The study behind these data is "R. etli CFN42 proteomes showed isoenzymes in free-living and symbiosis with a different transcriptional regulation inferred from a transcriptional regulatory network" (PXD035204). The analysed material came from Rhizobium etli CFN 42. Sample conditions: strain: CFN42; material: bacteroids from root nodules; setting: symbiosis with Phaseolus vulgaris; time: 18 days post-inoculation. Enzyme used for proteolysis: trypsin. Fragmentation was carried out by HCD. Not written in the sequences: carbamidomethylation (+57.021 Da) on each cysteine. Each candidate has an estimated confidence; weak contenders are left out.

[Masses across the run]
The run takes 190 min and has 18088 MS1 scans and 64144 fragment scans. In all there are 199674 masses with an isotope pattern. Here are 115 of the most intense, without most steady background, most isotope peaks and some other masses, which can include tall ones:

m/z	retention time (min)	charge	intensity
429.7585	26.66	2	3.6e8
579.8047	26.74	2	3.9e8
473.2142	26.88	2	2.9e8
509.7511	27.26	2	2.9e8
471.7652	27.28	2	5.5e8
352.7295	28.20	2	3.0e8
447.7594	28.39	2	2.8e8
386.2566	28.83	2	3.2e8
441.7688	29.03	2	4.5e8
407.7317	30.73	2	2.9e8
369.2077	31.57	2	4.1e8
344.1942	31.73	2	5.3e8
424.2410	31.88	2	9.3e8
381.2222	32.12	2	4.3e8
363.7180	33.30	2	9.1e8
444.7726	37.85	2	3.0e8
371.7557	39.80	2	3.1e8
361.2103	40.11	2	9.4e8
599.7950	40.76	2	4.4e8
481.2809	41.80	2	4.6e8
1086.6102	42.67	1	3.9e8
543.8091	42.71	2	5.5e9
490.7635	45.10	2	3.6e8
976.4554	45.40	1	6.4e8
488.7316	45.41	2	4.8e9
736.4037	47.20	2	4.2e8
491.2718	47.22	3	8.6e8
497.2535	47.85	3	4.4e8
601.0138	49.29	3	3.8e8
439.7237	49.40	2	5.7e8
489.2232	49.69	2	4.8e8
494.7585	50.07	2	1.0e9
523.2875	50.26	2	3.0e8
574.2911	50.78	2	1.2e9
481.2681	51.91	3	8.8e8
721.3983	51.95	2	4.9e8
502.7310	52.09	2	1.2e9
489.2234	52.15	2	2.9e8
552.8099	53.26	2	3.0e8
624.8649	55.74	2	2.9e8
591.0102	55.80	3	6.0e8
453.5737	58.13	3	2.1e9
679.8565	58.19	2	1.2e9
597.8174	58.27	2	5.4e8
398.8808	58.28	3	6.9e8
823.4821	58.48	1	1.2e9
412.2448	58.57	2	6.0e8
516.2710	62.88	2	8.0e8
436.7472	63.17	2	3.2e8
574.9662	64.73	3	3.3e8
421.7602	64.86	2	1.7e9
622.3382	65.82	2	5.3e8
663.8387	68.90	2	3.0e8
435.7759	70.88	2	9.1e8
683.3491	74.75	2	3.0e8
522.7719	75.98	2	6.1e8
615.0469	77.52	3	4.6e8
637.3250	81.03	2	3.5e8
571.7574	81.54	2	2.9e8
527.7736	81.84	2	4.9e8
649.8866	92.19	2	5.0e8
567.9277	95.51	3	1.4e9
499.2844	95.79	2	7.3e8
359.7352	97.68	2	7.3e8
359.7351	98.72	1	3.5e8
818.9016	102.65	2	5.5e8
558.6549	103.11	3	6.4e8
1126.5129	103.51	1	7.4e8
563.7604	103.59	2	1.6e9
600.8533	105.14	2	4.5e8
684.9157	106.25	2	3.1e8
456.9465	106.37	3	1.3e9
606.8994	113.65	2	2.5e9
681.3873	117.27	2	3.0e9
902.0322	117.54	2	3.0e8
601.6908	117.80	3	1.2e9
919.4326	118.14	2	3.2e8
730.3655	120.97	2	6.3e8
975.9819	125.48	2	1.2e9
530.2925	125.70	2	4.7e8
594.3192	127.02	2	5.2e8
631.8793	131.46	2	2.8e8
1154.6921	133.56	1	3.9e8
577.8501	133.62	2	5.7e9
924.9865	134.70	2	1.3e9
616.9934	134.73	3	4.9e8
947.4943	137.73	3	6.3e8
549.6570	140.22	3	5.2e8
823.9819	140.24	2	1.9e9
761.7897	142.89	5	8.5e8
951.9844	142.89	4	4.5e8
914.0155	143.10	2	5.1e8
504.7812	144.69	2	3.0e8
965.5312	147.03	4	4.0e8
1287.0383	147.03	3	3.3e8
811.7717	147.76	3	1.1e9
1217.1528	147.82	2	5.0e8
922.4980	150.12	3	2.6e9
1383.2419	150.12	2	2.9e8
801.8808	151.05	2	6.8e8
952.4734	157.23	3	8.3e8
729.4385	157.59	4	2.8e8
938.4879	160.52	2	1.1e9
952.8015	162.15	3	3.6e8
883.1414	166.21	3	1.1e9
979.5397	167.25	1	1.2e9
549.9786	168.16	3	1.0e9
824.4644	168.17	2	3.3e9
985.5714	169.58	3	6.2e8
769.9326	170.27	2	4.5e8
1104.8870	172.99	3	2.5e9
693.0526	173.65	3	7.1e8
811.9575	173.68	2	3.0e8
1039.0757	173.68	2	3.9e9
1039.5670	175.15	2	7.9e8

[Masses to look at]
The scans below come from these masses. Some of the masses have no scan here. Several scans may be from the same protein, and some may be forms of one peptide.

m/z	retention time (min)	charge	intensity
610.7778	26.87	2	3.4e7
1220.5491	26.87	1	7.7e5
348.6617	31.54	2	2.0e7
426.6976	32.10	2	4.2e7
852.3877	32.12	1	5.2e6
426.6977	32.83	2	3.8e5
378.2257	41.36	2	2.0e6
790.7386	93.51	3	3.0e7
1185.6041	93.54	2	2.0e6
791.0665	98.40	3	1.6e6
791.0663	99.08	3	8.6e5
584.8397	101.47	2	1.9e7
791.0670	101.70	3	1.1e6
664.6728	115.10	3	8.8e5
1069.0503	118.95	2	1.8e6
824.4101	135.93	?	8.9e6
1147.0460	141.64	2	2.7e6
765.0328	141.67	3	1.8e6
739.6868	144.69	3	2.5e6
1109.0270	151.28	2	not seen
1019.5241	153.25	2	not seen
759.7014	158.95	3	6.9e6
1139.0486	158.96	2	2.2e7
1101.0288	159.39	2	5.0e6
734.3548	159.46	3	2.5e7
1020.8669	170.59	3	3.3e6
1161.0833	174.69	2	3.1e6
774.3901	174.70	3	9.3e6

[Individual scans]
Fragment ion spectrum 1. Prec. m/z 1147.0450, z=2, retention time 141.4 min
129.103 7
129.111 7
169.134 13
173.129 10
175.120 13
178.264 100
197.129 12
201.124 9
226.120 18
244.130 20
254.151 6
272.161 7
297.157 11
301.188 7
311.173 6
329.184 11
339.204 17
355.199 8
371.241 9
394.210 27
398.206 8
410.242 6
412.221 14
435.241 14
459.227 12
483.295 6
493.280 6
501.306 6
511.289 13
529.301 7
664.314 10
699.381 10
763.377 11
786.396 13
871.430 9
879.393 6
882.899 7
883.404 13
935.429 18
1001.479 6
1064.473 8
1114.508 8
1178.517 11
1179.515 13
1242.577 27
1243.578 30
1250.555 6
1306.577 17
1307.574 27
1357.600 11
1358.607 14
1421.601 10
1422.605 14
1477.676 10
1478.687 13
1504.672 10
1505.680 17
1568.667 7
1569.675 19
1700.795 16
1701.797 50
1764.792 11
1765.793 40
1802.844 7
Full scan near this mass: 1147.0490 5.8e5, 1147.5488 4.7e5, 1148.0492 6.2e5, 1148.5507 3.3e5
Ion assignments: 175.120 y1, 435.241 y3, 664.314 y5, 763.377 y6, 935.429 y8, 1064.473 y9, 1178.517 y10, 1306.577 y12, 1421.601 y13, 1568.667 y14, 1764.792 y16, 882.899 y16^2, 244.130 b3, 529.301 b6, 371.241 y3-CH4SO, 699.381 y6-CH4SO, 871.430 y8-CH4SO, 1242.577 y12-CH4SO, 1357.600 y13-CH4SO, 1504.672 y14-CH4SO, 1700.795 y16-CH4SO, 226.120 b3-H2O, 339.204 b4-H2O, 410.242 b5-H2O, 511.289 b6-H2O, 129.103 a2, 501.306 a6, 254.151 int. SIA-H2O, 272.161 int. SIA, 459.227 int. PVFD, 883.404 y16^2 iso1, 1179.515 y10 iso1, 1243.578 y12-CH4SO iso1, 1307.574 y12 iso1, 1358.607 y13-CH4SO iso1, 1422.605 y13 iso1, 1505.680 y14-CH4SO iso1
Suggested sequence: GVSIATPVFDGANEGDVNDM[Oxidation]LR
Certainty: confident
Protein: DNA-directed RNA polymerase subunit beta (rpoB, Q2K9M4)

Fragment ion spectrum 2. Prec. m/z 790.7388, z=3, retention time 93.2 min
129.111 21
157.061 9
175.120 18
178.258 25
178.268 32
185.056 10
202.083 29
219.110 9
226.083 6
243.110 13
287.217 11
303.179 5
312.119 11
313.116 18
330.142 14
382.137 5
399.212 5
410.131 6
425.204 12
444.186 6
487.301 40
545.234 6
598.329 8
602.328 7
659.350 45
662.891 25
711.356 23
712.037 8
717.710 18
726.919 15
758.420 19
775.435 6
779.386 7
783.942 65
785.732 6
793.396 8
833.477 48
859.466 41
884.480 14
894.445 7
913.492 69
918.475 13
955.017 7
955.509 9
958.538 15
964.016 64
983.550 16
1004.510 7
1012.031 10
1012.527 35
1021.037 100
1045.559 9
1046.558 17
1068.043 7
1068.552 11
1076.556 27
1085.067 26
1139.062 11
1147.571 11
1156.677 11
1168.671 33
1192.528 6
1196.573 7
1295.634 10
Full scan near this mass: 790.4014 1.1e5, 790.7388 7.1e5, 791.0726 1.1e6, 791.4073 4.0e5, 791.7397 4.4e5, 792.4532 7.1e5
Ion assignments: 175.120 y1, 487.301 y4, 602.328 y5, 659.350 y6, 758.420 y7, 859.466 y8, 958.538 y9, 1168.671 y11, 662.891 y12^2, 726.919 y13^2, 783.942 y14^2, 833.477 y15^2, 913.492 y16^2, 964.016 y17^2, 1021.037 y18^2, 1085.067 y19^2, 202.083 b2, 330.142 b3, 444.186 b4, 545.234 b5, 775.435 y14-NH3^2, 955.017 y17-H2O^2, 955.509 y17-NH3^2, 1012.031 y18-H2O^2, 1012.527 y18-NH3^2, 1076.556 y19-NH3^2, 185.056 b2-NH3, 313.116 b3-NH3, 243.110 int. NQ, 399.212 int. NQR
Suggested sequence: SNQNTCVNQRPLVTVGDVVNR
Certainty: confident
Protein: DNA-directed RNA polymerase subunit beta (rpoB, Q2K9M4)

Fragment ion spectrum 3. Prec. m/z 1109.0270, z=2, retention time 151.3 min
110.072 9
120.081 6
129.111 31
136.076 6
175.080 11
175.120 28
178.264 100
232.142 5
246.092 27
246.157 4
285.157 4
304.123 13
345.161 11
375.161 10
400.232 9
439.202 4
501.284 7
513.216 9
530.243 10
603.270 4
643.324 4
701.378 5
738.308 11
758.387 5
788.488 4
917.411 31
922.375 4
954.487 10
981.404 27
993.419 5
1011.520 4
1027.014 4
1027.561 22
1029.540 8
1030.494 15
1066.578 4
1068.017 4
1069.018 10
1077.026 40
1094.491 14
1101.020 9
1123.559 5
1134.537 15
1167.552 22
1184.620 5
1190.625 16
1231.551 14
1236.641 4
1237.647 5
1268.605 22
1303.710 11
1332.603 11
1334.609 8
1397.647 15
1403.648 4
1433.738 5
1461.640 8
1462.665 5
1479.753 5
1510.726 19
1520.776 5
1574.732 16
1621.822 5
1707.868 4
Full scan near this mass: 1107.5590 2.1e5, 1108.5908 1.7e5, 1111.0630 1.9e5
Ion assignments: 175.120 y1, 232.142 y2, 738.308 y7, 981.404 y9, 1094.491 y10, 1231.551 y11, 1332.603 y12, 1461.640 y13, 1574.732 y14, 246.092 b2, 345.161 b3, 530.243 b5, 643.324 b6, 1123.559 b10, 1236.641 b11, 1479.753 b13, 603.270 y6-CH4SO, 917.411 y9-CH4SO, 1030.494 y10-CH4SO, 1167.552 y11-CH4SO, 1268.605 y12-CH4SO, 1397.647 y13-CH4SO, 1510.726 y14-CH4SO, 513.216 b5-NH3, 1077.026 prec-CH4SO^2, 285.157 int. VGQ, 110.072 imm(H), 1237.647 b11 iso1
Suggested sequence: MNVGQILETHLGWACAGM[Oxidation]GR
Certainty: confident
Protein: DNA-directed RNA polymerase subunit beta (rpoB, Q2K9M4)

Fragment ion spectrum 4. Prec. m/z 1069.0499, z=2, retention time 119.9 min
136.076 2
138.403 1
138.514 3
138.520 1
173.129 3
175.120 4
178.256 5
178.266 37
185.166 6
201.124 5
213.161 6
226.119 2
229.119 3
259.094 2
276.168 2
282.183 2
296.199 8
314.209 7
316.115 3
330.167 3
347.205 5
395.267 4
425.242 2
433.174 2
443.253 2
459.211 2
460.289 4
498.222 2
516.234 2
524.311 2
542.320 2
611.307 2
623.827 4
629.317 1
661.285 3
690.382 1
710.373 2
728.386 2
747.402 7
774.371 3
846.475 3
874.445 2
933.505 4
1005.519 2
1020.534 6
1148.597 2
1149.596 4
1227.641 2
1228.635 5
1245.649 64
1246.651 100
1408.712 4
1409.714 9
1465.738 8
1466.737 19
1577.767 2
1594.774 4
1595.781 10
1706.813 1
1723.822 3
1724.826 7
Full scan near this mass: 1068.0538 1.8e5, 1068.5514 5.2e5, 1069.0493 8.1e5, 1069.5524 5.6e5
Ion assignments: nothing assigned
Suggested sequence: no peptide assigned
Part of the spectrum fits: LVTVEEGYPQSSVGTEIATR [z=2] - 175.120 y1, 213.161 b2, 276.168 y2, 314.209 b3, 347.205 y3, 460.289 y4, 542.320 b5, 690.382 y6, 728.386 b7, 747.402 y7, 933.505 y9, 1020.534 y10, 1148.597 y11, 1245.649 y12, 1408.712 y13, 1465.738 y14, 1594.774 y15, 1723.822 y16

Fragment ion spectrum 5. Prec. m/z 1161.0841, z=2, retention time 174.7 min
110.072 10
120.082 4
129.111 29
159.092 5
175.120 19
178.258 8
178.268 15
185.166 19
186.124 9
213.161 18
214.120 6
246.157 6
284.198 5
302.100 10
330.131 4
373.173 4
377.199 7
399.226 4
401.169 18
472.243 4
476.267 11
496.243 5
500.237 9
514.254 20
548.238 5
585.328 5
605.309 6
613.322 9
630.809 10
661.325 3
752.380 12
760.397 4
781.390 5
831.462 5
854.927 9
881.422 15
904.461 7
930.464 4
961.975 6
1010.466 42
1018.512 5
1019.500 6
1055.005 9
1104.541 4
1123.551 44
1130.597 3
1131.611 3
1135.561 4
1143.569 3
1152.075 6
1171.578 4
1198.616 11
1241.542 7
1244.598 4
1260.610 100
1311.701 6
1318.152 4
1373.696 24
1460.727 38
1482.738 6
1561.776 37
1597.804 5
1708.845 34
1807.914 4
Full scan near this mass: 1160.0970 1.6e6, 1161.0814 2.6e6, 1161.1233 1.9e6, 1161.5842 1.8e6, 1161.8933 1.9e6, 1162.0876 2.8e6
Ion assignments: 175.120 y1, 246.157 y2, 377.199 y3, 476.267 y4, 605.309 y5, 752.380 y6, 881.422 y7, 1010.466 y8, 1123.551 y9, 1260.610 y10, 630.809 y10^2, 1373.696 y11, 1460.727 y12, 1561.776 y13, 781.390 y13^2, 1708.845 y14, 854.927 y14^2, 1807.914 y15, 904.461 y15^2, 961.975 y16^2, 1055.005 y18^2, 1104.541 y19^2, 213.161 b2, 284.198 b3, 399.226 b4, 514.254 b5, 613.322 b6, 760.397 b7, 1198.616 b11, 1311.701 b12, 496.243 b5-H2O, 930.464 b9-H2O, 185.166 a2, 585.328 a6, 1152.075 prec-H2O^2, 302.100 int. ADD, 330.131 int. DDV, 401.169 int. VADD, 110.072 imm(H), 120.082 imm(F)
Suggested sequence: IVADDVFTSIHIEEFEVMAR
Certainty: confident
Protein: DNA-directed RNA polymerase subunit beta (rpoB, Q2K9M4)

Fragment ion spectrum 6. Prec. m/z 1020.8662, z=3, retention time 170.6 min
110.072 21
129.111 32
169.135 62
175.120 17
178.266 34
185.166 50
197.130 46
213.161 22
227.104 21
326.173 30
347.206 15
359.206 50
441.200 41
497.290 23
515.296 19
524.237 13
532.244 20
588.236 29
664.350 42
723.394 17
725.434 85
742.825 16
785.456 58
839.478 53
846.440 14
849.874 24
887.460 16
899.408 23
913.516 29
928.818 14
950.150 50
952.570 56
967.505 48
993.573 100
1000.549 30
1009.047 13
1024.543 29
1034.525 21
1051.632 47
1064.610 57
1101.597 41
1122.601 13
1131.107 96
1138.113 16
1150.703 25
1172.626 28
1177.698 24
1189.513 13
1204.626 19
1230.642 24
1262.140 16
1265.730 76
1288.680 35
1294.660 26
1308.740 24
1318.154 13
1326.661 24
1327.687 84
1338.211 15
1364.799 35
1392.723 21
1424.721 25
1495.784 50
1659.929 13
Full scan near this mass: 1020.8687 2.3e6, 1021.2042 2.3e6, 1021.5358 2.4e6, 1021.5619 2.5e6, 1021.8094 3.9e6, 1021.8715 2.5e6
Ion assignments: 175.120 y1, 359.206 y3, 515.296 y5, 725.434 y7, 839.478 y8, 952.570 y9, 1051.632 y10, 1150.703 y11, 1265.730 y12, 1364.799 y13, 1659.929 y16, 1009.047 y19^2, 1131.107 y21^2, 1204.626 y22^2, 1262.140 y23^2, 1326.661 y24^2, 1424.721 y26^2, 950.150 y26^3, 213.161 b2, 497.290 y5-H2O, 1122.601 y21-NH3^2, 1172.626 y22-CH4SO^2, 1294.660 y24-CH4SO^2, 1318.154 y24-NH3^2, 1392.723 y26-CH4SO^2, 185.166 a2, 326.173 int. PVE, 441.200 int. PVED, 588.236 int. PVEDM[Oxidation], 110.072 imm(H)
Suggested sequence: IVPVEDM[Oxidation]PFLEDGTHVDVVLNPLGVPSR
Certainty: confident
Protein: DNA-directed RNA polymerase subunit beta (rpoB, Q2K9M4)

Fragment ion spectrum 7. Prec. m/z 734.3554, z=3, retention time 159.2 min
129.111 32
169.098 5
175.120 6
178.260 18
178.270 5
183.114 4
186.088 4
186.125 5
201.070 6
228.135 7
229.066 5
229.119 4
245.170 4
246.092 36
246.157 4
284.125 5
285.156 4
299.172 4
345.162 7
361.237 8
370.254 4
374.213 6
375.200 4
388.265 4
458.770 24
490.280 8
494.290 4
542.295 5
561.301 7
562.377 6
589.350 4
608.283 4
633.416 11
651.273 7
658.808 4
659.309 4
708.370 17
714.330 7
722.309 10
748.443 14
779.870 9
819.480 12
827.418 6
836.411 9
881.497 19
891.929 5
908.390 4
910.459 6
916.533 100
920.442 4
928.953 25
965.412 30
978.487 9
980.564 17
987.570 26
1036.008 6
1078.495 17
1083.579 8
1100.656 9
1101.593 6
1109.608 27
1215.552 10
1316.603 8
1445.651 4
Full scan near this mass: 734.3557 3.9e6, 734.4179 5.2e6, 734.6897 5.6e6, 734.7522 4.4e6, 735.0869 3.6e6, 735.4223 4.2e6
Relative to scan 3, the neutral mass is about 16.00 Da lighter. Shared peaks include scan 3's b2, b3 and y1. Shifted by that mass: scan 3's y7 to 722.309, y9 to 965.412, y10 to 1078.495, y11 to 1215.552, y12 to 1316.603.
Ion assignments: 175.120 y1, 651.273 y6, 722.309 y7, 908.390 y8, 965.412 y9, 1078.495 y10, 1215.552 y11, 608.283 y11^2, 1316.603 y12, 658.808 y12^2, 1445.651 y13, 779.870 y14^2, 836.411 y15^2, 928.953 y17^2, 978.487 y18^2, 246.092 b2, 345.162 b3, 891.929 y16-NH3^2, 920.442 y17-NH3^2, 229.066 b2-NH3, 285.156 int. VGQ, 299.172 int. GQI, 659.309 y12^2 iso1
Suggested sequence: MNVGQILETHLGWACAGMGR
Certainty: confident
Protein: DNA-directed RNA polymerase subunit beta (rpoB, Q2K9M4)

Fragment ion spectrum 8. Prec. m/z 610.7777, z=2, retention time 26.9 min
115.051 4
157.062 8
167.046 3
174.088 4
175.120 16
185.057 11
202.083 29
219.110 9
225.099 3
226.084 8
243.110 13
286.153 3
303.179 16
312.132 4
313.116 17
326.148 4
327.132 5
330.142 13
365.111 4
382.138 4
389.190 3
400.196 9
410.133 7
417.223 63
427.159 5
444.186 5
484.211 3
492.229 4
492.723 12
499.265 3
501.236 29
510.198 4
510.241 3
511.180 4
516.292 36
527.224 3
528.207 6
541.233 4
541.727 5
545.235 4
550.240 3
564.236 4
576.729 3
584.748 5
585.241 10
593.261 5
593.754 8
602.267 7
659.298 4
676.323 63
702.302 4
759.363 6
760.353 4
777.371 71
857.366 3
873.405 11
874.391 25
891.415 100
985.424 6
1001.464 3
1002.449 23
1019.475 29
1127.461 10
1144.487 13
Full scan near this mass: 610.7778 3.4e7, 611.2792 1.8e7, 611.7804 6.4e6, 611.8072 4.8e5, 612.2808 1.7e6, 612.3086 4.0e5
Relative to scan 2, the neutral mass is about 1149.65 Da lighter. The peaks in common include that scan's b2, b3, b4, b5 and y1. Shifted by that mass, divided by the ion's charge: that scan's y17^2 to 389.190 (y6^2 here), y19^2 to 510.241 (y8^2 here).
Ion assignments: 175.120 y1, 303.179 y2, 417.223 y3, 516.292 y4, 676.323 y5, 777.371 y6, 389.190 y6^2, 891.415 y7, 1019.475 y8, 510.241 y8^2, 202.083 b2, 330.142 b3, 444.186 b4, 545.235 b5, 286.153 y2-NH3, 400.196 y3-NH3, 499.265 y4-NH3, 659.298 y5-NH3, 759.363 y6-H2O, 873.405 y7-H2O, 874.391 y7-NH3, 1001.464 y8-H2O, 1002.449 y8-NH3, 501.236 y8-H2O^2, 185.057 b2-NH3, 312.132 b3-H2O, 313.116 b3-NH3, 427.159 b4-NH3, 527.224 b5-H2O, 528.207 b5-NH3, 174.088 a2, 602.267 prec-NH3^2, 243.110 int. NQ
Suggested sequence: SNQNTCVNQR
Certainty: confident
Protein: DNA-directed RNA polymerase subunit beta (rpoB, Q2K9M4)

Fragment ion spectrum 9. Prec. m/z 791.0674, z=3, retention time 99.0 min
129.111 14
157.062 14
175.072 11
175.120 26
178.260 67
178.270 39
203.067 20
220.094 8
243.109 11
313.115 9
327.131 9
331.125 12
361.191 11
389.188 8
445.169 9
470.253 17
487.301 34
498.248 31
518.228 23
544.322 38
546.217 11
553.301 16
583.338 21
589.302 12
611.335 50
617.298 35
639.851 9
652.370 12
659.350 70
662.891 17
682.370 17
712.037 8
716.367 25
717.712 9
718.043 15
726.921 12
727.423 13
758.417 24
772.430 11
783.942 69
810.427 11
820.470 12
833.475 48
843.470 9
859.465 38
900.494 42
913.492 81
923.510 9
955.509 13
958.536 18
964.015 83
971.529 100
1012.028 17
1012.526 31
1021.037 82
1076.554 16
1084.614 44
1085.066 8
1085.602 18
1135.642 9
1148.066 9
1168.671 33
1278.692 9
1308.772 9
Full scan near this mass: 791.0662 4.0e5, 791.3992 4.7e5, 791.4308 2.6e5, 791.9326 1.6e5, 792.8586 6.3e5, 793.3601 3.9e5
Against scan 2, this peptide measures about 0.99 Da heavier. Recurring here: scan 2's y12^2, y13^2, y14^2, y15^2, y16^2, y17^2, y18^2 and y19^2. Shifted by that mass: that scan's b2 to 203.067, b3 to 331.125, b4 to 445.169, b5 to 546.217.
Ion assignments: 175.120 y1, 487.301 y4, 659.350 y6, 758.417 y7, 859.465 y8, 958.536 y9, 1168.671 y11, 662.891 y12^2, 726.921 y13^2, 783.942 y14^2, 833.475 y15^2, 913.492 y16^2, 964.015 y17^2, 1021.037 y18^2, 1085.066 y19^2, 203.067 b2, 331.125 b3, 445.169 b4, 546.217 b5, 955.509 y17-NH3^2, 1012.028 y18-H2O^2, 1012.526 y18-NH3^2, 1076.554 y19-NH3^2, 313.115 b3-H2O, 175.072 a2, 243.109 int. QN, 727.423 y13^2 iso1
Suggested sequence: SN[Deamidated]QNTCVNQRPLVTVGDVVNR
Certainty: fairly confident
Protein: DNA-directed RNA polymerase subunit beta (rpoB, Q2K9M4)

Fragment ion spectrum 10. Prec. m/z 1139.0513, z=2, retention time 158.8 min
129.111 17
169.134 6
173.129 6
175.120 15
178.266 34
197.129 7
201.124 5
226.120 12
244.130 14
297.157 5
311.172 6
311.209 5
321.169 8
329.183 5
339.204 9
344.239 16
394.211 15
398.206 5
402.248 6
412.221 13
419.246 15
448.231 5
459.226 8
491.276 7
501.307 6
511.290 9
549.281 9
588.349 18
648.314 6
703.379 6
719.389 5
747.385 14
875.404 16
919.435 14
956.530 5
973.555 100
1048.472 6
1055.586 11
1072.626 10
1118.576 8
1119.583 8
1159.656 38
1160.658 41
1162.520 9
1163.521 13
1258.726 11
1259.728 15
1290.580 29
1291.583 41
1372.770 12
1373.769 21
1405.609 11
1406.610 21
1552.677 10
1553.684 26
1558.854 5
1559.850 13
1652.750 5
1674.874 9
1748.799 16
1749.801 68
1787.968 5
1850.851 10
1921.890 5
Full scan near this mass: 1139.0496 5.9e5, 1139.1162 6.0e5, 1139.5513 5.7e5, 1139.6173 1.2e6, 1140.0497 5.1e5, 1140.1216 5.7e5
Compared with scan 1, this peptide measures about 15.99 Da lighter. Recurring here: scan 1's b3 and y1. Moved by the same mass: that scan's y3 to 419.246, y5 to 648.314, y6 to 747.385, y8 to 919.435, y9 to 1048.472.
Ion assignments: 175.120 y1, 419.246 y3, 648.314 y5, 747.385 y6, 919.435 y8, 1048.472 y9, 1162.520 y10, 1290.580 y12, 1405.609 y13, 1552.677 y14, 1748.799 y16, 244.130 b3, 226.120 b3-H2O, 339.204 b4-H2O, 511.290 b6-H2O, 459.226 int. PVFD, 1163.521 y10 iso1, 1291.583 y12 iso1
Suggested sequence: GVSIATPVFDGANEGDVNDMLR
Certainty: confident
Protein: DNA-directed RNA polymerase subunit beta (rpoB, Q2K9M4)

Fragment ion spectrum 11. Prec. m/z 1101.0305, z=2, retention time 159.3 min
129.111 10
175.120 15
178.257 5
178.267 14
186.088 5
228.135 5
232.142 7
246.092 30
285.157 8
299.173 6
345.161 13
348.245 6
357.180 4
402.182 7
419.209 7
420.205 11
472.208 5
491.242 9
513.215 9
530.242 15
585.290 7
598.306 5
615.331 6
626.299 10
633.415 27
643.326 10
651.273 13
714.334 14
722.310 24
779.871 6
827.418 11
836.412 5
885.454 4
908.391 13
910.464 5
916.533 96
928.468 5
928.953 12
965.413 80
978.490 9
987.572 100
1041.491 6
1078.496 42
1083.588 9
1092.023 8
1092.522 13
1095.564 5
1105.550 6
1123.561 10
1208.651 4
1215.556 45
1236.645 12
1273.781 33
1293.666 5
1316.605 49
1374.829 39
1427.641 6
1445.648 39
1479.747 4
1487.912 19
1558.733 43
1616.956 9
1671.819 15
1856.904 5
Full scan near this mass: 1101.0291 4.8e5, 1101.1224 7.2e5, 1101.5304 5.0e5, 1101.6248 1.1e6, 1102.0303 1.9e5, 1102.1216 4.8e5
Same neutral mass as scan 7, at another charge and at about the same time. The peaks in common include scan 7's y10, y11, y12, y13, y14^2, y15^2, y17^2 and y18^2.
Ion assignments: 175.120 y1, 232.142 y2, 420.205 y4, 491.242 y5, 651.273 y6, 722.310 y7, 908.391 y8, 965.413 y9, 1078.496 y10, 1215.556 y11, 1316.605 y12, 1445.648 y13, 1558.733 y14, 779.871 y14^2, 1671.819 y15, 836.412 y15^2, 1856.904 y17, 928.953 y17^2, 978.490 y18^2, 246.092 b2, 345.161 b3, 402.182 b4, 530.242 b5, 643.326 b6, 885.454 b8, 1123.561 b10, 1236.645 b11, 1293.666 b12, 1479.747 b13, 1427.641 y13-H2O, 513.215 b5-NH3, 626.299 b6-NH3, 1105.550 b10-H2O, 615.331 a6, 1095.564 a10, 1208.651 a11, 1092.023 prec-H2O^2, 1092.522 prec-NH3^2, 186.088 int. GQ, 285.157 int. VGQ, 299.173 int. GQI
Suggested sequence: MNVGQILETHLGWACAGMGR
Certainty: confident
Protein: DNA-directed RNA polymerase subunit beta (rpoB, Q2K9M4)

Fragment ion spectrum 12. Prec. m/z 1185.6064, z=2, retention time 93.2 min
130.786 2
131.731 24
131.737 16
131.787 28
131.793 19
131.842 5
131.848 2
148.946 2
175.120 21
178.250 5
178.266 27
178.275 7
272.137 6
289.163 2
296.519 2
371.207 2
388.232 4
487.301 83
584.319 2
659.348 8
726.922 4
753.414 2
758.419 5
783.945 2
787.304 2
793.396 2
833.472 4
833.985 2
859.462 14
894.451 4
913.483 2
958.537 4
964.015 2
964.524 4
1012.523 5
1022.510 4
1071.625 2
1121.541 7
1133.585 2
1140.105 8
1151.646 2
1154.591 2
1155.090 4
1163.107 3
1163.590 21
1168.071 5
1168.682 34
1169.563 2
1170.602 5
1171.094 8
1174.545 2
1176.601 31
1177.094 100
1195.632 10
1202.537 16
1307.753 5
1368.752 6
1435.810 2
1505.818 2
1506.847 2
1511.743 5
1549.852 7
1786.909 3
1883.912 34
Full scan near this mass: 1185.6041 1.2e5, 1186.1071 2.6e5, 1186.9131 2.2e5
The same neutral mass as scan 2, in a different charge state and at about the same time. The peaks in common include that scan's y7, y8, y9, y11, y13^2, y14^2, y15^2 and y17^2.
Ion assignments: 175.120 y1, 289.163 y2, 388.232 y3, 487.301 y4, 659.348 y6, 758.419 y7, 859.462 y8, 958.537 y9, 1071.625 y10, 1168.682 y11, 726.922 y13^2, 783.945 y14^2, 833.472 y15^2, 964.015 y17^2, 1202.537 b10, 1511.743 b13, 1883.912 b17, 272.137 y2-NH3, 371.207 y3-NH3, 584.319 y5-H2O, 1151.646 y11-NH3, 1307.753 y12-NH3, 1435.810 y13-NH3, 1549.852 y14-NH3, 1012.523 y18-NH3^2, 1133.585 y20-NH3^2, 787.304 b7-NH3, 1174.545 a10, 1176.601 prec-H2O^2, 1177.094 prec-NH3^2, 964.524 y17^2 iso1
Suggested sequence: SNQNTCVNQRPLVTVGDVVNR
Certainty: confident
Protein: DNA-directed RNA polymerase subunit beta (rpoB, Q2K9M4)

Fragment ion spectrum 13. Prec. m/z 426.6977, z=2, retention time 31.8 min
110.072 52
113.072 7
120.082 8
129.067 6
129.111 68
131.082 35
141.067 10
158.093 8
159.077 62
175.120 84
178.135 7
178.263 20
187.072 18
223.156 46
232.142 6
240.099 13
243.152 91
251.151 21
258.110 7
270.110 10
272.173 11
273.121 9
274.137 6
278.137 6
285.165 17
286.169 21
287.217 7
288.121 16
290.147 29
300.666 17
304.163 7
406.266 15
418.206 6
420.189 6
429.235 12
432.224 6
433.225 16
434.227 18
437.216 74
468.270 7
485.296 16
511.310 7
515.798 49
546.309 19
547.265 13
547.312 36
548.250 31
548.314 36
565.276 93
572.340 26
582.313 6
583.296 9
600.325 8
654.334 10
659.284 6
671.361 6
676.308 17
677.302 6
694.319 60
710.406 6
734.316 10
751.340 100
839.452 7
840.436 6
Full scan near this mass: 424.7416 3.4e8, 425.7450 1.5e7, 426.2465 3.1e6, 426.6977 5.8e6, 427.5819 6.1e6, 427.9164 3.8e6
Ion assignments: 175.120 y1, 290.147 y2, 437.216 y3, 565.276 y4, 694.319 y5, 751.340 y6, 159.077 b2, 288.121 b3, 158.093 y1-NH3, 273.121 y2-NH3, 420.189 y3-NH3, 547.265 y4-H2O, 548.250 y4-NH3, 274.137 y4-H2O^2, 676.308 y5-H2O, 734.316 y6-NH3, 141.067 b2-H2O, 270.110 b3-H2O, 131.082 a2, 187.072 int. GE, 240.099 int. EQ-H2O, 258.110 int. EQ, 120.082 imm(F)
Suggested sequence: TGEQFDR
Certainty: confident
Protein: DNA-directed RNA polymerase subunit beta (rpoB, Q2K9M4)

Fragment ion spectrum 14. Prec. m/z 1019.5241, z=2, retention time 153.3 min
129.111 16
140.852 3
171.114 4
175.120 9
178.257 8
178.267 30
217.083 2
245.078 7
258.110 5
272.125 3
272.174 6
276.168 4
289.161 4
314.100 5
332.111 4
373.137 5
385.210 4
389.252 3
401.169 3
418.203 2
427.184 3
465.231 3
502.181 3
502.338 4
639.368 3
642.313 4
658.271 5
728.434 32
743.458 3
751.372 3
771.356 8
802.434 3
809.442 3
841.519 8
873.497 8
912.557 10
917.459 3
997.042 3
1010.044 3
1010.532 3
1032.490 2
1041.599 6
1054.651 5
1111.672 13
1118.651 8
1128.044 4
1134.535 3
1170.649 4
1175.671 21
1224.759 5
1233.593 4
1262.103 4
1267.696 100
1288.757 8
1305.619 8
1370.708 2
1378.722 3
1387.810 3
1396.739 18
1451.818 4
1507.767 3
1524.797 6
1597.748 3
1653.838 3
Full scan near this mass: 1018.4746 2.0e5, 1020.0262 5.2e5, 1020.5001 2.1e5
Ion assignments: 175.120 y1, 276.168 y2, 389.252 y3, 502.338 y4, 728.434 y6, 841.519 y7, 912.557 y8, 1041.599 y9, 1170.649 y10, 1267.696 y11, 1396.739 y12, 1524.797 y13, 1653.838 y14, 171.114 b2, 385.210 b4, 642.313 b6, 771.356 b7, 1378.722 y12-H2O, 1507.767 y13-NH3, 217.083 int. DE-CO, 245.078 int. DE, 258.110 int. EQ, 272.125 int. GVD, 373.137 int. DEQ, 401.169 int. GVDE, 427.184 int. PEEA, 502.181 int. DEQE
Suggested sequence: IGVDEQEPEEALPELITR
Certainty: confident
Protein: tRNA-dihydrouridine(20/20a) synthase (dusA, Q2K743)

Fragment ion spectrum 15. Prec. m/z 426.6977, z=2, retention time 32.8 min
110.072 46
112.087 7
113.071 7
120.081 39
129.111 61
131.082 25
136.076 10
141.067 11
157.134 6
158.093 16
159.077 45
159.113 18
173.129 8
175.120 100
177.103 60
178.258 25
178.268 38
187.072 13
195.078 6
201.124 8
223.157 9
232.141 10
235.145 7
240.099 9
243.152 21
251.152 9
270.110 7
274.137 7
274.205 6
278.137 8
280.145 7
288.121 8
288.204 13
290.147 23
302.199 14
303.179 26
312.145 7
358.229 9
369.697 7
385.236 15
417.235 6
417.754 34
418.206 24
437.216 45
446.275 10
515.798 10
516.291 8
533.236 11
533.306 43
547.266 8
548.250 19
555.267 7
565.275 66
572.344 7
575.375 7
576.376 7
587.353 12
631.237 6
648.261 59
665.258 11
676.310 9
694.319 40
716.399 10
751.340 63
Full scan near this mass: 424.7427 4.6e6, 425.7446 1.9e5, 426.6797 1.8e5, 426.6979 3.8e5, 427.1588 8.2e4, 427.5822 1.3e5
Same precursor as scan 13. The peaks in common include that scan's b2, b3, y1, y2, y3, y4, y5 and y6.
Ion assignments: 175.120 y1, 290.147 y2, 437.216 y3, 565.275 y4, 694.319 y5, 751.340 y6, 159.077 b2, 288.121 b3, 158.093 y1-NH3, 547.266 y4-H2O, 548.250 y4-NH3, 274.137 y4-H2O^2, 676.310 y5-H2O, 141.067 b2-H2O, 270.110 b3-H2O, 131.082 a2, 187.072 int. GE, 112.087 imm(R-NH3), 120.081 imm(F)
Suggested sequence: TGEQFDR
Certainty: confident
Protein: DNA-directed RNA polymerase subunit beta (rpoB, Q2K9M4)
Likely interfering peptide: GFDDDGAR [z=2] - 303.179 y3, 418.206 y4, 533.236 y5, 648.261 y6

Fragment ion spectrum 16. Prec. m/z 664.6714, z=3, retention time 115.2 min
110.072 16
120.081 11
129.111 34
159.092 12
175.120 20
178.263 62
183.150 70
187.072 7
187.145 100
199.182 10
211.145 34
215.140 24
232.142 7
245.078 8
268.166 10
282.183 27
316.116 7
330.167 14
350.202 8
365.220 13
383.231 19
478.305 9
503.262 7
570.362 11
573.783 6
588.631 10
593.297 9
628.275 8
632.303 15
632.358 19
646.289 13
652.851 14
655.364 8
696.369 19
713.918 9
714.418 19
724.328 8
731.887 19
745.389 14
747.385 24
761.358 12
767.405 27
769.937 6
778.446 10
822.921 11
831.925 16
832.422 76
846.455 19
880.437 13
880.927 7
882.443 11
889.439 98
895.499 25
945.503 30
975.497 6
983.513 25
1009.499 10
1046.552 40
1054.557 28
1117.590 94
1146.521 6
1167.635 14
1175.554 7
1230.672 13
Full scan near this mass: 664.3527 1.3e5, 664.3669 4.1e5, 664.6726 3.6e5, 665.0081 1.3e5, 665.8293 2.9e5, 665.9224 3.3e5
Ion assignments: 175.120 y1, 232.142 y2, 632.358 y6, 747.385 y7, 846.455 y8, 983.513 y9, 1054.557 y10, 1167.635 y11, 652.851 y12^2, 696.369 y13^2, 731.887 y14^2, 767.405 y15^2, 831.925 y16^2, 889.439 y17^2, 593.297 y17^3, 215.140 b2, 330.167 b3, 1009.499 b10, 573.783 b11^2, 822.921 y16-H2O^2, 880.437 y17-H2O^2, 187.145 a2, 245.078 int. DE, 316.116 int. DEA, 110.072 imm(H)
Suggested sequence: TLDEAASHLAHVDGVMLGR
Certainty: confident
Protein: tRNA-dihydrouridine(20/20a) synthase (dusA, Q2K743)

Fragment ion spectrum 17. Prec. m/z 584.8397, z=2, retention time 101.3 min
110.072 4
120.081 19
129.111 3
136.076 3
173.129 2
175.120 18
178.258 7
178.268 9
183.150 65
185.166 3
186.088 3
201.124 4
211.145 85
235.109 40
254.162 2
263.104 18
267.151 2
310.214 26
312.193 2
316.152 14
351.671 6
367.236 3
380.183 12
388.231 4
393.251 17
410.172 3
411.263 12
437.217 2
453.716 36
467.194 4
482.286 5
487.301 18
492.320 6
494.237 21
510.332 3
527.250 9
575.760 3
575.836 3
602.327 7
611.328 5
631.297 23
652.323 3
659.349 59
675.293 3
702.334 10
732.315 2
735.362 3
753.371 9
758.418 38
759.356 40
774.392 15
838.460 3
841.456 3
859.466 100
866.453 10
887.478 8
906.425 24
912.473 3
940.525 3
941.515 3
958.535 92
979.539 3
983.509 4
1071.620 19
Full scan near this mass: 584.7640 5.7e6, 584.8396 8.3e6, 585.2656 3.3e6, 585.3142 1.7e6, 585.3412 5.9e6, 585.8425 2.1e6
Relative to scan 2, this peptide measures about 1201.53 Da lighter. Recurring here: scan 2's y1, y4, y5, y6, y7, y8 and y9.
Ion assignments: 175.120 y1, 388.231 y3, 487.301 y4, 602.327 y5, 659.349 y6, 758.418 y7, 859.466 y8, 958.535 y9, 1071.620 y10, 211.145 b2, 310.214 b3, 411.263 b4, 510.332 b5, 841.456 y8-H2O, 940.525 y9-H2O, 941.515 y9-NH3, 393.251 b4-H2O, 492.320 b5-H2O, 183.150 a2, 575.836 prec-H2O^2, 173.129 int. VT-CO, 201.124 int. VT
Suggested sequence: PLVTVGDVVNR
Certainty: confident
Protein: DNA-directed RNA polymerase subunit beta (rpoB, Q2K9M4)

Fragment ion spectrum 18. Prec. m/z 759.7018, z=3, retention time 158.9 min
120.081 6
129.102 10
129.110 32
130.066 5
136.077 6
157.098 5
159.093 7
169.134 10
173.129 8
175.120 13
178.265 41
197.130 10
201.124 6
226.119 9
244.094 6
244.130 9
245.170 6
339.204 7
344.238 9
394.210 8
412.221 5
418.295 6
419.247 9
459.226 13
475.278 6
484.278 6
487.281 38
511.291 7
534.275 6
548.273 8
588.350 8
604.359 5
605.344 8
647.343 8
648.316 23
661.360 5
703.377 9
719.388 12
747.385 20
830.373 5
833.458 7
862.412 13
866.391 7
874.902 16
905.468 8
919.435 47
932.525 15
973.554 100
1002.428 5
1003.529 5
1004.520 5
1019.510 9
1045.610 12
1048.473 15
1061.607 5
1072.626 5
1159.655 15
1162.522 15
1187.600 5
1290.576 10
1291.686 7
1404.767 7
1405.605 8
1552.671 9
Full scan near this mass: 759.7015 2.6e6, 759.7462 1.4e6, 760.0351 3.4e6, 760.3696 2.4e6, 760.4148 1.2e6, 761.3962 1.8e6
Same neutral mass as scan 10, at another charge and at about the same time. The peaks in common include scan 10's y5, y6, y8, y9, y10, y12, y13 and y14.
Ion assignments: 175.120 y1, 419.247 y3, 534.275 y4, 648.316 y5, 747.385 y6, 862.412 y7, 919.435 y8, 1048.473 y9, 1162.522 y10, 1290.576 y12, 1405.605 y13, 1552.671 y14, 874.902 y16^2, 157.098 b2, 244.130 b3, 866.391 y16-NH3^2, 226.119 b3-H2O, 339.204 b4-H2O, 511.291 b6-H2O, 129.102 a2, 244.094 int. DGA, 459.226 int. PVFD, 120.081 imm(F)
Suggested sequence: GVSIATPVFDGANEGDVNDMLR
Certainty: confident
Protein: DNA-directed RNA polymerase subunit beta (rpoB, Q2K9M4)

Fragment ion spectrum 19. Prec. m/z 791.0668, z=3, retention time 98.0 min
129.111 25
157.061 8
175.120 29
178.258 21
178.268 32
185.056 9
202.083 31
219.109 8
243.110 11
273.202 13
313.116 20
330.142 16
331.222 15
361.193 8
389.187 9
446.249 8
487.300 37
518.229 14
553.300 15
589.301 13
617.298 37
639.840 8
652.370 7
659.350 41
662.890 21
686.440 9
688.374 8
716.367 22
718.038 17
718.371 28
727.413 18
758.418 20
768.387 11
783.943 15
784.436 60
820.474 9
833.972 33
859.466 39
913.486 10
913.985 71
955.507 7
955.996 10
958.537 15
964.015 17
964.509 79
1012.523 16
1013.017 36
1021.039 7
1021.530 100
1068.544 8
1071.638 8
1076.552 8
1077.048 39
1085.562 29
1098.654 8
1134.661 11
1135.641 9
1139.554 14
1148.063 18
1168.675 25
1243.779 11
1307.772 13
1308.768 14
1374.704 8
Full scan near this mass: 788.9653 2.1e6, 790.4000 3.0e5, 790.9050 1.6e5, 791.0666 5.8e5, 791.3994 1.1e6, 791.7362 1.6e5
The same precursor as scan 9. A modification may sit on another residue here, which would move the fragments between the two sites. Shared peaks include that scan's y1, y4, y6, y7, y8, y9, y11 and y12^2.
Ion assignments: 175.120 y1, 487.300 y4, 659.350 y6, 758.418 y7, 859.466 y8, 958.537 y9, 1168.675 y11, 662.890 y12^2, 727.413 y13^2, 784.436 y14^2, 833.972 y15^2, 913.985 y16^2, 964.509 y17^2, 1021.530 y18^2, 1085.562 y19^2, 202.083 b2, 330.142 b3, 955.507 y17-H2O^2, 955.996 y17-NH3^2, 1012.523 y18-H2O^2, 1013.017 y18-NH3^2, 1076.552 y19-H2O^2, 1077.048 y19-NH3^2, 185.056 b2-NH3, 313.116 b3-NH3, 243.110 int. NQ
Suggested sequence: SNQNTCVNQ[Deamidated]RPLVTVGDVVNR
Certainty: fairly confident
Next best: SNQNTCVN[Deamidated]QRPLVTVGDVVNR, doubtful
Positional isomers that this scan does not fully resolve.
Protein: DNA-directed RNA polymerase subunit beta (rpoB, Q2K9M4)

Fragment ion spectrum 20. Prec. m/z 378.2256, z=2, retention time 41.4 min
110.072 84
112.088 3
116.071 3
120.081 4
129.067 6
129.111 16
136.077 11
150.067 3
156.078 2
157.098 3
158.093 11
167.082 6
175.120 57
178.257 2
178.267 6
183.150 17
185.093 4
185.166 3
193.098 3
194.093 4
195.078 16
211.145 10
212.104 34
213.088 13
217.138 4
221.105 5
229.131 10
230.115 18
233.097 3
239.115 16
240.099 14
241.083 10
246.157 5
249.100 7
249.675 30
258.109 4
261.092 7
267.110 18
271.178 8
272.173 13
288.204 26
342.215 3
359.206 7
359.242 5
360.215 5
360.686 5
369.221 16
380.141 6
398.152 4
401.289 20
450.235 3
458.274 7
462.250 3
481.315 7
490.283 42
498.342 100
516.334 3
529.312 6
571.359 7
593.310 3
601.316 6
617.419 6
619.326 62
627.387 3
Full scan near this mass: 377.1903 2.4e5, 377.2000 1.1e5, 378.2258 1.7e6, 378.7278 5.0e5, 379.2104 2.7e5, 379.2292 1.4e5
Ion assignments: 175.120 y1, 359.206 y3, 458.274 y4, 571.359 y5, 185.093 b2, 158.093 y1-NH3, 167.082 b2-H2O, 157.098 a2, 369.221 prec-H2O^2, 112.088 imm(R-NH3)
Suggested sequence: SPIVPSR
Certainty: tentative
Protein: Probable phosphohydrolase protein (RHE_CH03483, Q2K4J7), if the peptide is right

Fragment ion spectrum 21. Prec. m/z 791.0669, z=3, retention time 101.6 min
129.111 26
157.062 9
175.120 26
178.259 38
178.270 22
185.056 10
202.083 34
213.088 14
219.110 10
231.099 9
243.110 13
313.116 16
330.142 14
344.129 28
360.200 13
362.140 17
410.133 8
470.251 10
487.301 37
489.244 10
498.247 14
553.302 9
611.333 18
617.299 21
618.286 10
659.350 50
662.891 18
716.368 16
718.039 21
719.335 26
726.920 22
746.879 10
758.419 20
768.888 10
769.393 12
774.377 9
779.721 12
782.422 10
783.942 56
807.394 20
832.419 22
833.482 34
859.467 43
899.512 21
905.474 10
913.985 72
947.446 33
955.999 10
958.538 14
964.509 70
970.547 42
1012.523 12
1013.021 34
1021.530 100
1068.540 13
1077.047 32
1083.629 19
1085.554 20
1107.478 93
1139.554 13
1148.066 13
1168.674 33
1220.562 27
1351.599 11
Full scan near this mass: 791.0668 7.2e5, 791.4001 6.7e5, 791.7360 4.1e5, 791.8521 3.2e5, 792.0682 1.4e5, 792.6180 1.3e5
Ion assignments: 175.120 y1, 487.301 y4, 659.350 y6, 758.419 y7, 859.467 y8, 958.538 y9, 1168.674 y11, 662.891 y12^2, 726.920 y13^2, 913.985 y16^2, 964.509 y17^2, 1021.530 y18^2, 1085.554 y19^2, 202.083 b2, 330.142 b3, 807.394 b14^2, 905.474 y16-NH3^2, 955.999 y17-NH3^2, 1012.523 y18-H2O^2, 1013.021 y18-NH3^2, 1077.047 y19-NH3^2, 185.056 b2-NH3, 313.116 b3-NH3, 243.110 int. NQ
Suggested sequence: SNQNTCVN[Deamidated]QRPLVTVGDVVNR
Certainty: tentative
Protein: DNA-directed RNA polymerase subunit beta (rpoB, Q2K9M4), if the peptide is right

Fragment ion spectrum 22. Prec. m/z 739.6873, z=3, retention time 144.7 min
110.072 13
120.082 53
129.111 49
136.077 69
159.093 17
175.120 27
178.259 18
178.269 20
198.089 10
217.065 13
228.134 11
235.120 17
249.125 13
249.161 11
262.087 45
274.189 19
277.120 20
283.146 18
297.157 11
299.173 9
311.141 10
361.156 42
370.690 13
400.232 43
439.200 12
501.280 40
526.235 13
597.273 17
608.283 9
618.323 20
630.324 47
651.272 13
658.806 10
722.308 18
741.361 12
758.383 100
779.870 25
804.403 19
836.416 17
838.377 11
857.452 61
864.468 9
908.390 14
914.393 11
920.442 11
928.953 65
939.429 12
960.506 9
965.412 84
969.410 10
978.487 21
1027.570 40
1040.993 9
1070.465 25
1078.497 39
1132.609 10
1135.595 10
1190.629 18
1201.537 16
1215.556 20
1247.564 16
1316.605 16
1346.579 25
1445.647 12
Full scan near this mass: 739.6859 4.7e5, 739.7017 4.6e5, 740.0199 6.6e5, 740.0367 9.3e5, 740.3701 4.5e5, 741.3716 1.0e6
Relative to scan 11, the neutral mass is about 15.99 Da heavier. The peaks in common include scan 11's y10, y11, y12, y13, y14^2, y15^2, y17^2 and y18^2. Shifted by that mass: scan 11's b2 to 262.087, b3 to 361.156.
Ion assignments: 175.120 y1, 651.272 y6, 722.308 y7, 908.390 y8, 965.412 y9, 1078.497 y10, 1215.556 y11, 608.283 y11^2, 1316.605 y12, 658.806 y12^2, 1445.647 y13, 779.870 y14^2, 836.416 y15^2, 928.953 y17^2, 978.487 y18^2, 262.087 b2, 361.156 b3, 920.442 y17-NH3^2, 198.089 b2-CH4SO, 297.157 b3-CH4SO, 299.173 int. GQI, 110.072 imm(H), 159.093 imm(W)
Suggested sequence: M[Oxidation]NVGQILETHLGWACAGMGR
Certainty: confident
Protein: DNA-directed RNA polymerase subunit beta (rpoB, Q2K9M4)
Likely interfering peptide: FYQASTSELYGLVQETPQR [z=3] - 311.141 b2, 400.232 y3, 439.200 b3, 501.280 y4, 597.273 b5, 630.324 y5, 758.383 y6, 857.452 y7, 914.393 b8, 1190.629 y10, 1247.564 b11

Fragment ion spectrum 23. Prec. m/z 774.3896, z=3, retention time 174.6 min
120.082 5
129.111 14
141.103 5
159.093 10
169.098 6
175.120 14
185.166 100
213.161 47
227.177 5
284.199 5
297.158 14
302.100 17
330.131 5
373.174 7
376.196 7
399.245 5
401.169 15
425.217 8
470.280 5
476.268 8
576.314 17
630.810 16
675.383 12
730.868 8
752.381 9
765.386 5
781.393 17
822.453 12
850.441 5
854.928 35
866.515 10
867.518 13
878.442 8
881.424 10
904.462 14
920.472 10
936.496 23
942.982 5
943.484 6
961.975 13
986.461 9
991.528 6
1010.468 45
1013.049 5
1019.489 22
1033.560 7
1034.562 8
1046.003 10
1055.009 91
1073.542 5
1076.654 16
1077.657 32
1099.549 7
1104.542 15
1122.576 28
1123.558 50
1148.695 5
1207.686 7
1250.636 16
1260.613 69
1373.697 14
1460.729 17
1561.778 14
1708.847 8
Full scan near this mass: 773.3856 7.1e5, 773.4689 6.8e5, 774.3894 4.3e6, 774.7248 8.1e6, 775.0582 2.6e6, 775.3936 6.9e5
The same neutral mass as scan 5, in a different charge state and at about the same time. Shared peaks include that scan's y13, y13^2, y14, y14^2, y15^2, y16^2, y18^2 and y19^2.
Ion assignments: 175.120 y1, 476.268 y4, 752.381 y6, 881.424 y7, 1010.468 y8, 1123.558 y9, 1260.613 y10, 630.810 y10^2, 1373.697 y11, 1460.729 y12, 730.868 y12^2, 1561.778 y13, 781.393 y13^2, 1708.847 y14, 854.928 y14^2, 904.462 y15^2, 961.975 y16^2, 1019.489 y17^2, 1055.009 y18^2, 1104.542 y19^2, 213.161 b2, 284.199 b3, 1046.003 y18-H2O^2, 185.166 a2, 302.100 int. ADD, 330.131 int. DDV, 401.169 int. VADD, 120.082 imm(F)
Suggested sequence: IVADDVFTSIHIEEFEVMAR
Certainty: confident
Protein: DNA-directed RNA polymerase subunit beta (rpoB, Q2K9M4)

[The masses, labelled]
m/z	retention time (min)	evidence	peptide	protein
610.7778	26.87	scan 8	SNQNTCVNQR	rpoB
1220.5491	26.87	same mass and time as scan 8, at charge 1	SNQNTCVNQR	rpoB
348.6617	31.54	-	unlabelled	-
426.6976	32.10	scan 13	TGEQFDR	rpoB
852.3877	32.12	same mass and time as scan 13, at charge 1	TGEQFDR	rpoB
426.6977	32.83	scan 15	TGEQFDR	rpoB
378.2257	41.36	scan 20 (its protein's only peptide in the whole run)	SPIVPSR (only a guess)	Probable phosphohydrolase protein (Q2K4J7), if the peptide is right (rests on one peptide)
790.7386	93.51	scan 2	SNQNTCVNQRPLVTVGDVVNR	rpoB
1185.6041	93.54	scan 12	SNQNTCVNQRPLVTVGDVVNR	rpoB
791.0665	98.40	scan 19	SNQNTCVNQ[Deamidated]RPLVTVGDVVNR (site uncertain)	rpoB
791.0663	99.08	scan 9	SN[Deamidated]QNTCVNQRPLVTVGDVVNR	rpoB
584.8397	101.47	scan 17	PLVTVGDVVNR	rpoB
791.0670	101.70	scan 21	SNQNTCVN[Deamidated]QRPLVTVGDVVNR (only a guess)	rpoB, if the peptide is right
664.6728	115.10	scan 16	TLDEAASHLAHVDGVMLGR	dusA
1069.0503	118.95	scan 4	unlabelled	-
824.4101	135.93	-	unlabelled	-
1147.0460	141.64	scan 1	GVSIATPVFDGANEGDVNDM[Oxidation]LR	rpoB
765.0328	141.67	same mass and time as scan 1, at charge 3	GVSIATPVFDGANEGDVNDM[Oxidation]LR	rpoB
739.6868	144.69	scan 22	M[Oxidation]NVGQILETHLGWACAGMGR	rpoB
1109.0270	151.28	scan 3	MNVGQILETHLGWACAGM[Oxidation]GR	rpoB
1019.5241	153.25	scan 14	IGVDEQEPEEALPELITR	dusA
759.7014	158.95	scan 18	GVSIATPVFDGANEGDVNDMLR	rpoB
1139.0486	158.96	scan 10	GVSIATPVFDGANEGDVNDMLR	rpoB
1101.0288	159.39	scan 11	MNVGQILETHLGWACAGMGR	rpoB
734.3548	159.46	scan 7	MNVGQILETHLGWACAGMGR	rpoB
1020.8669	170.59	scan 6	IVPVEDM[Oxidation]PFLEDGTHVDVVLNPLGVPSR	rpoB
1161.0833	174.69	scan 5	IVADDVFTSIHIEEFEVMAR	rpoB
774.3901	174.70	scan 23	IVADDVFTSIHIEEFEVMAR	rpoB

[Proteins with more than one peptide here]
- Scans 1, 2, 3, 5, 6, 7, 8, 9, 10, 11, 12, 13, 15, 17, 18, 19, 22 and 23: 8 peptides of DNA-directed RNA polymerase subunit beta (rpoB, Q2K9M4). These scans cover residues 768-788, 831-850, 1101-1148, 1201-1222 and 1239-1245 of its 1379 residues. Scan 21 may belong here too.
- Scans 14 and 16: 2 peptides of tRNA-dihydrouridine(20/20a) synthase (dusA, Q2K743). These scans cover residues 125-142 and 199-217 of its 321 residues.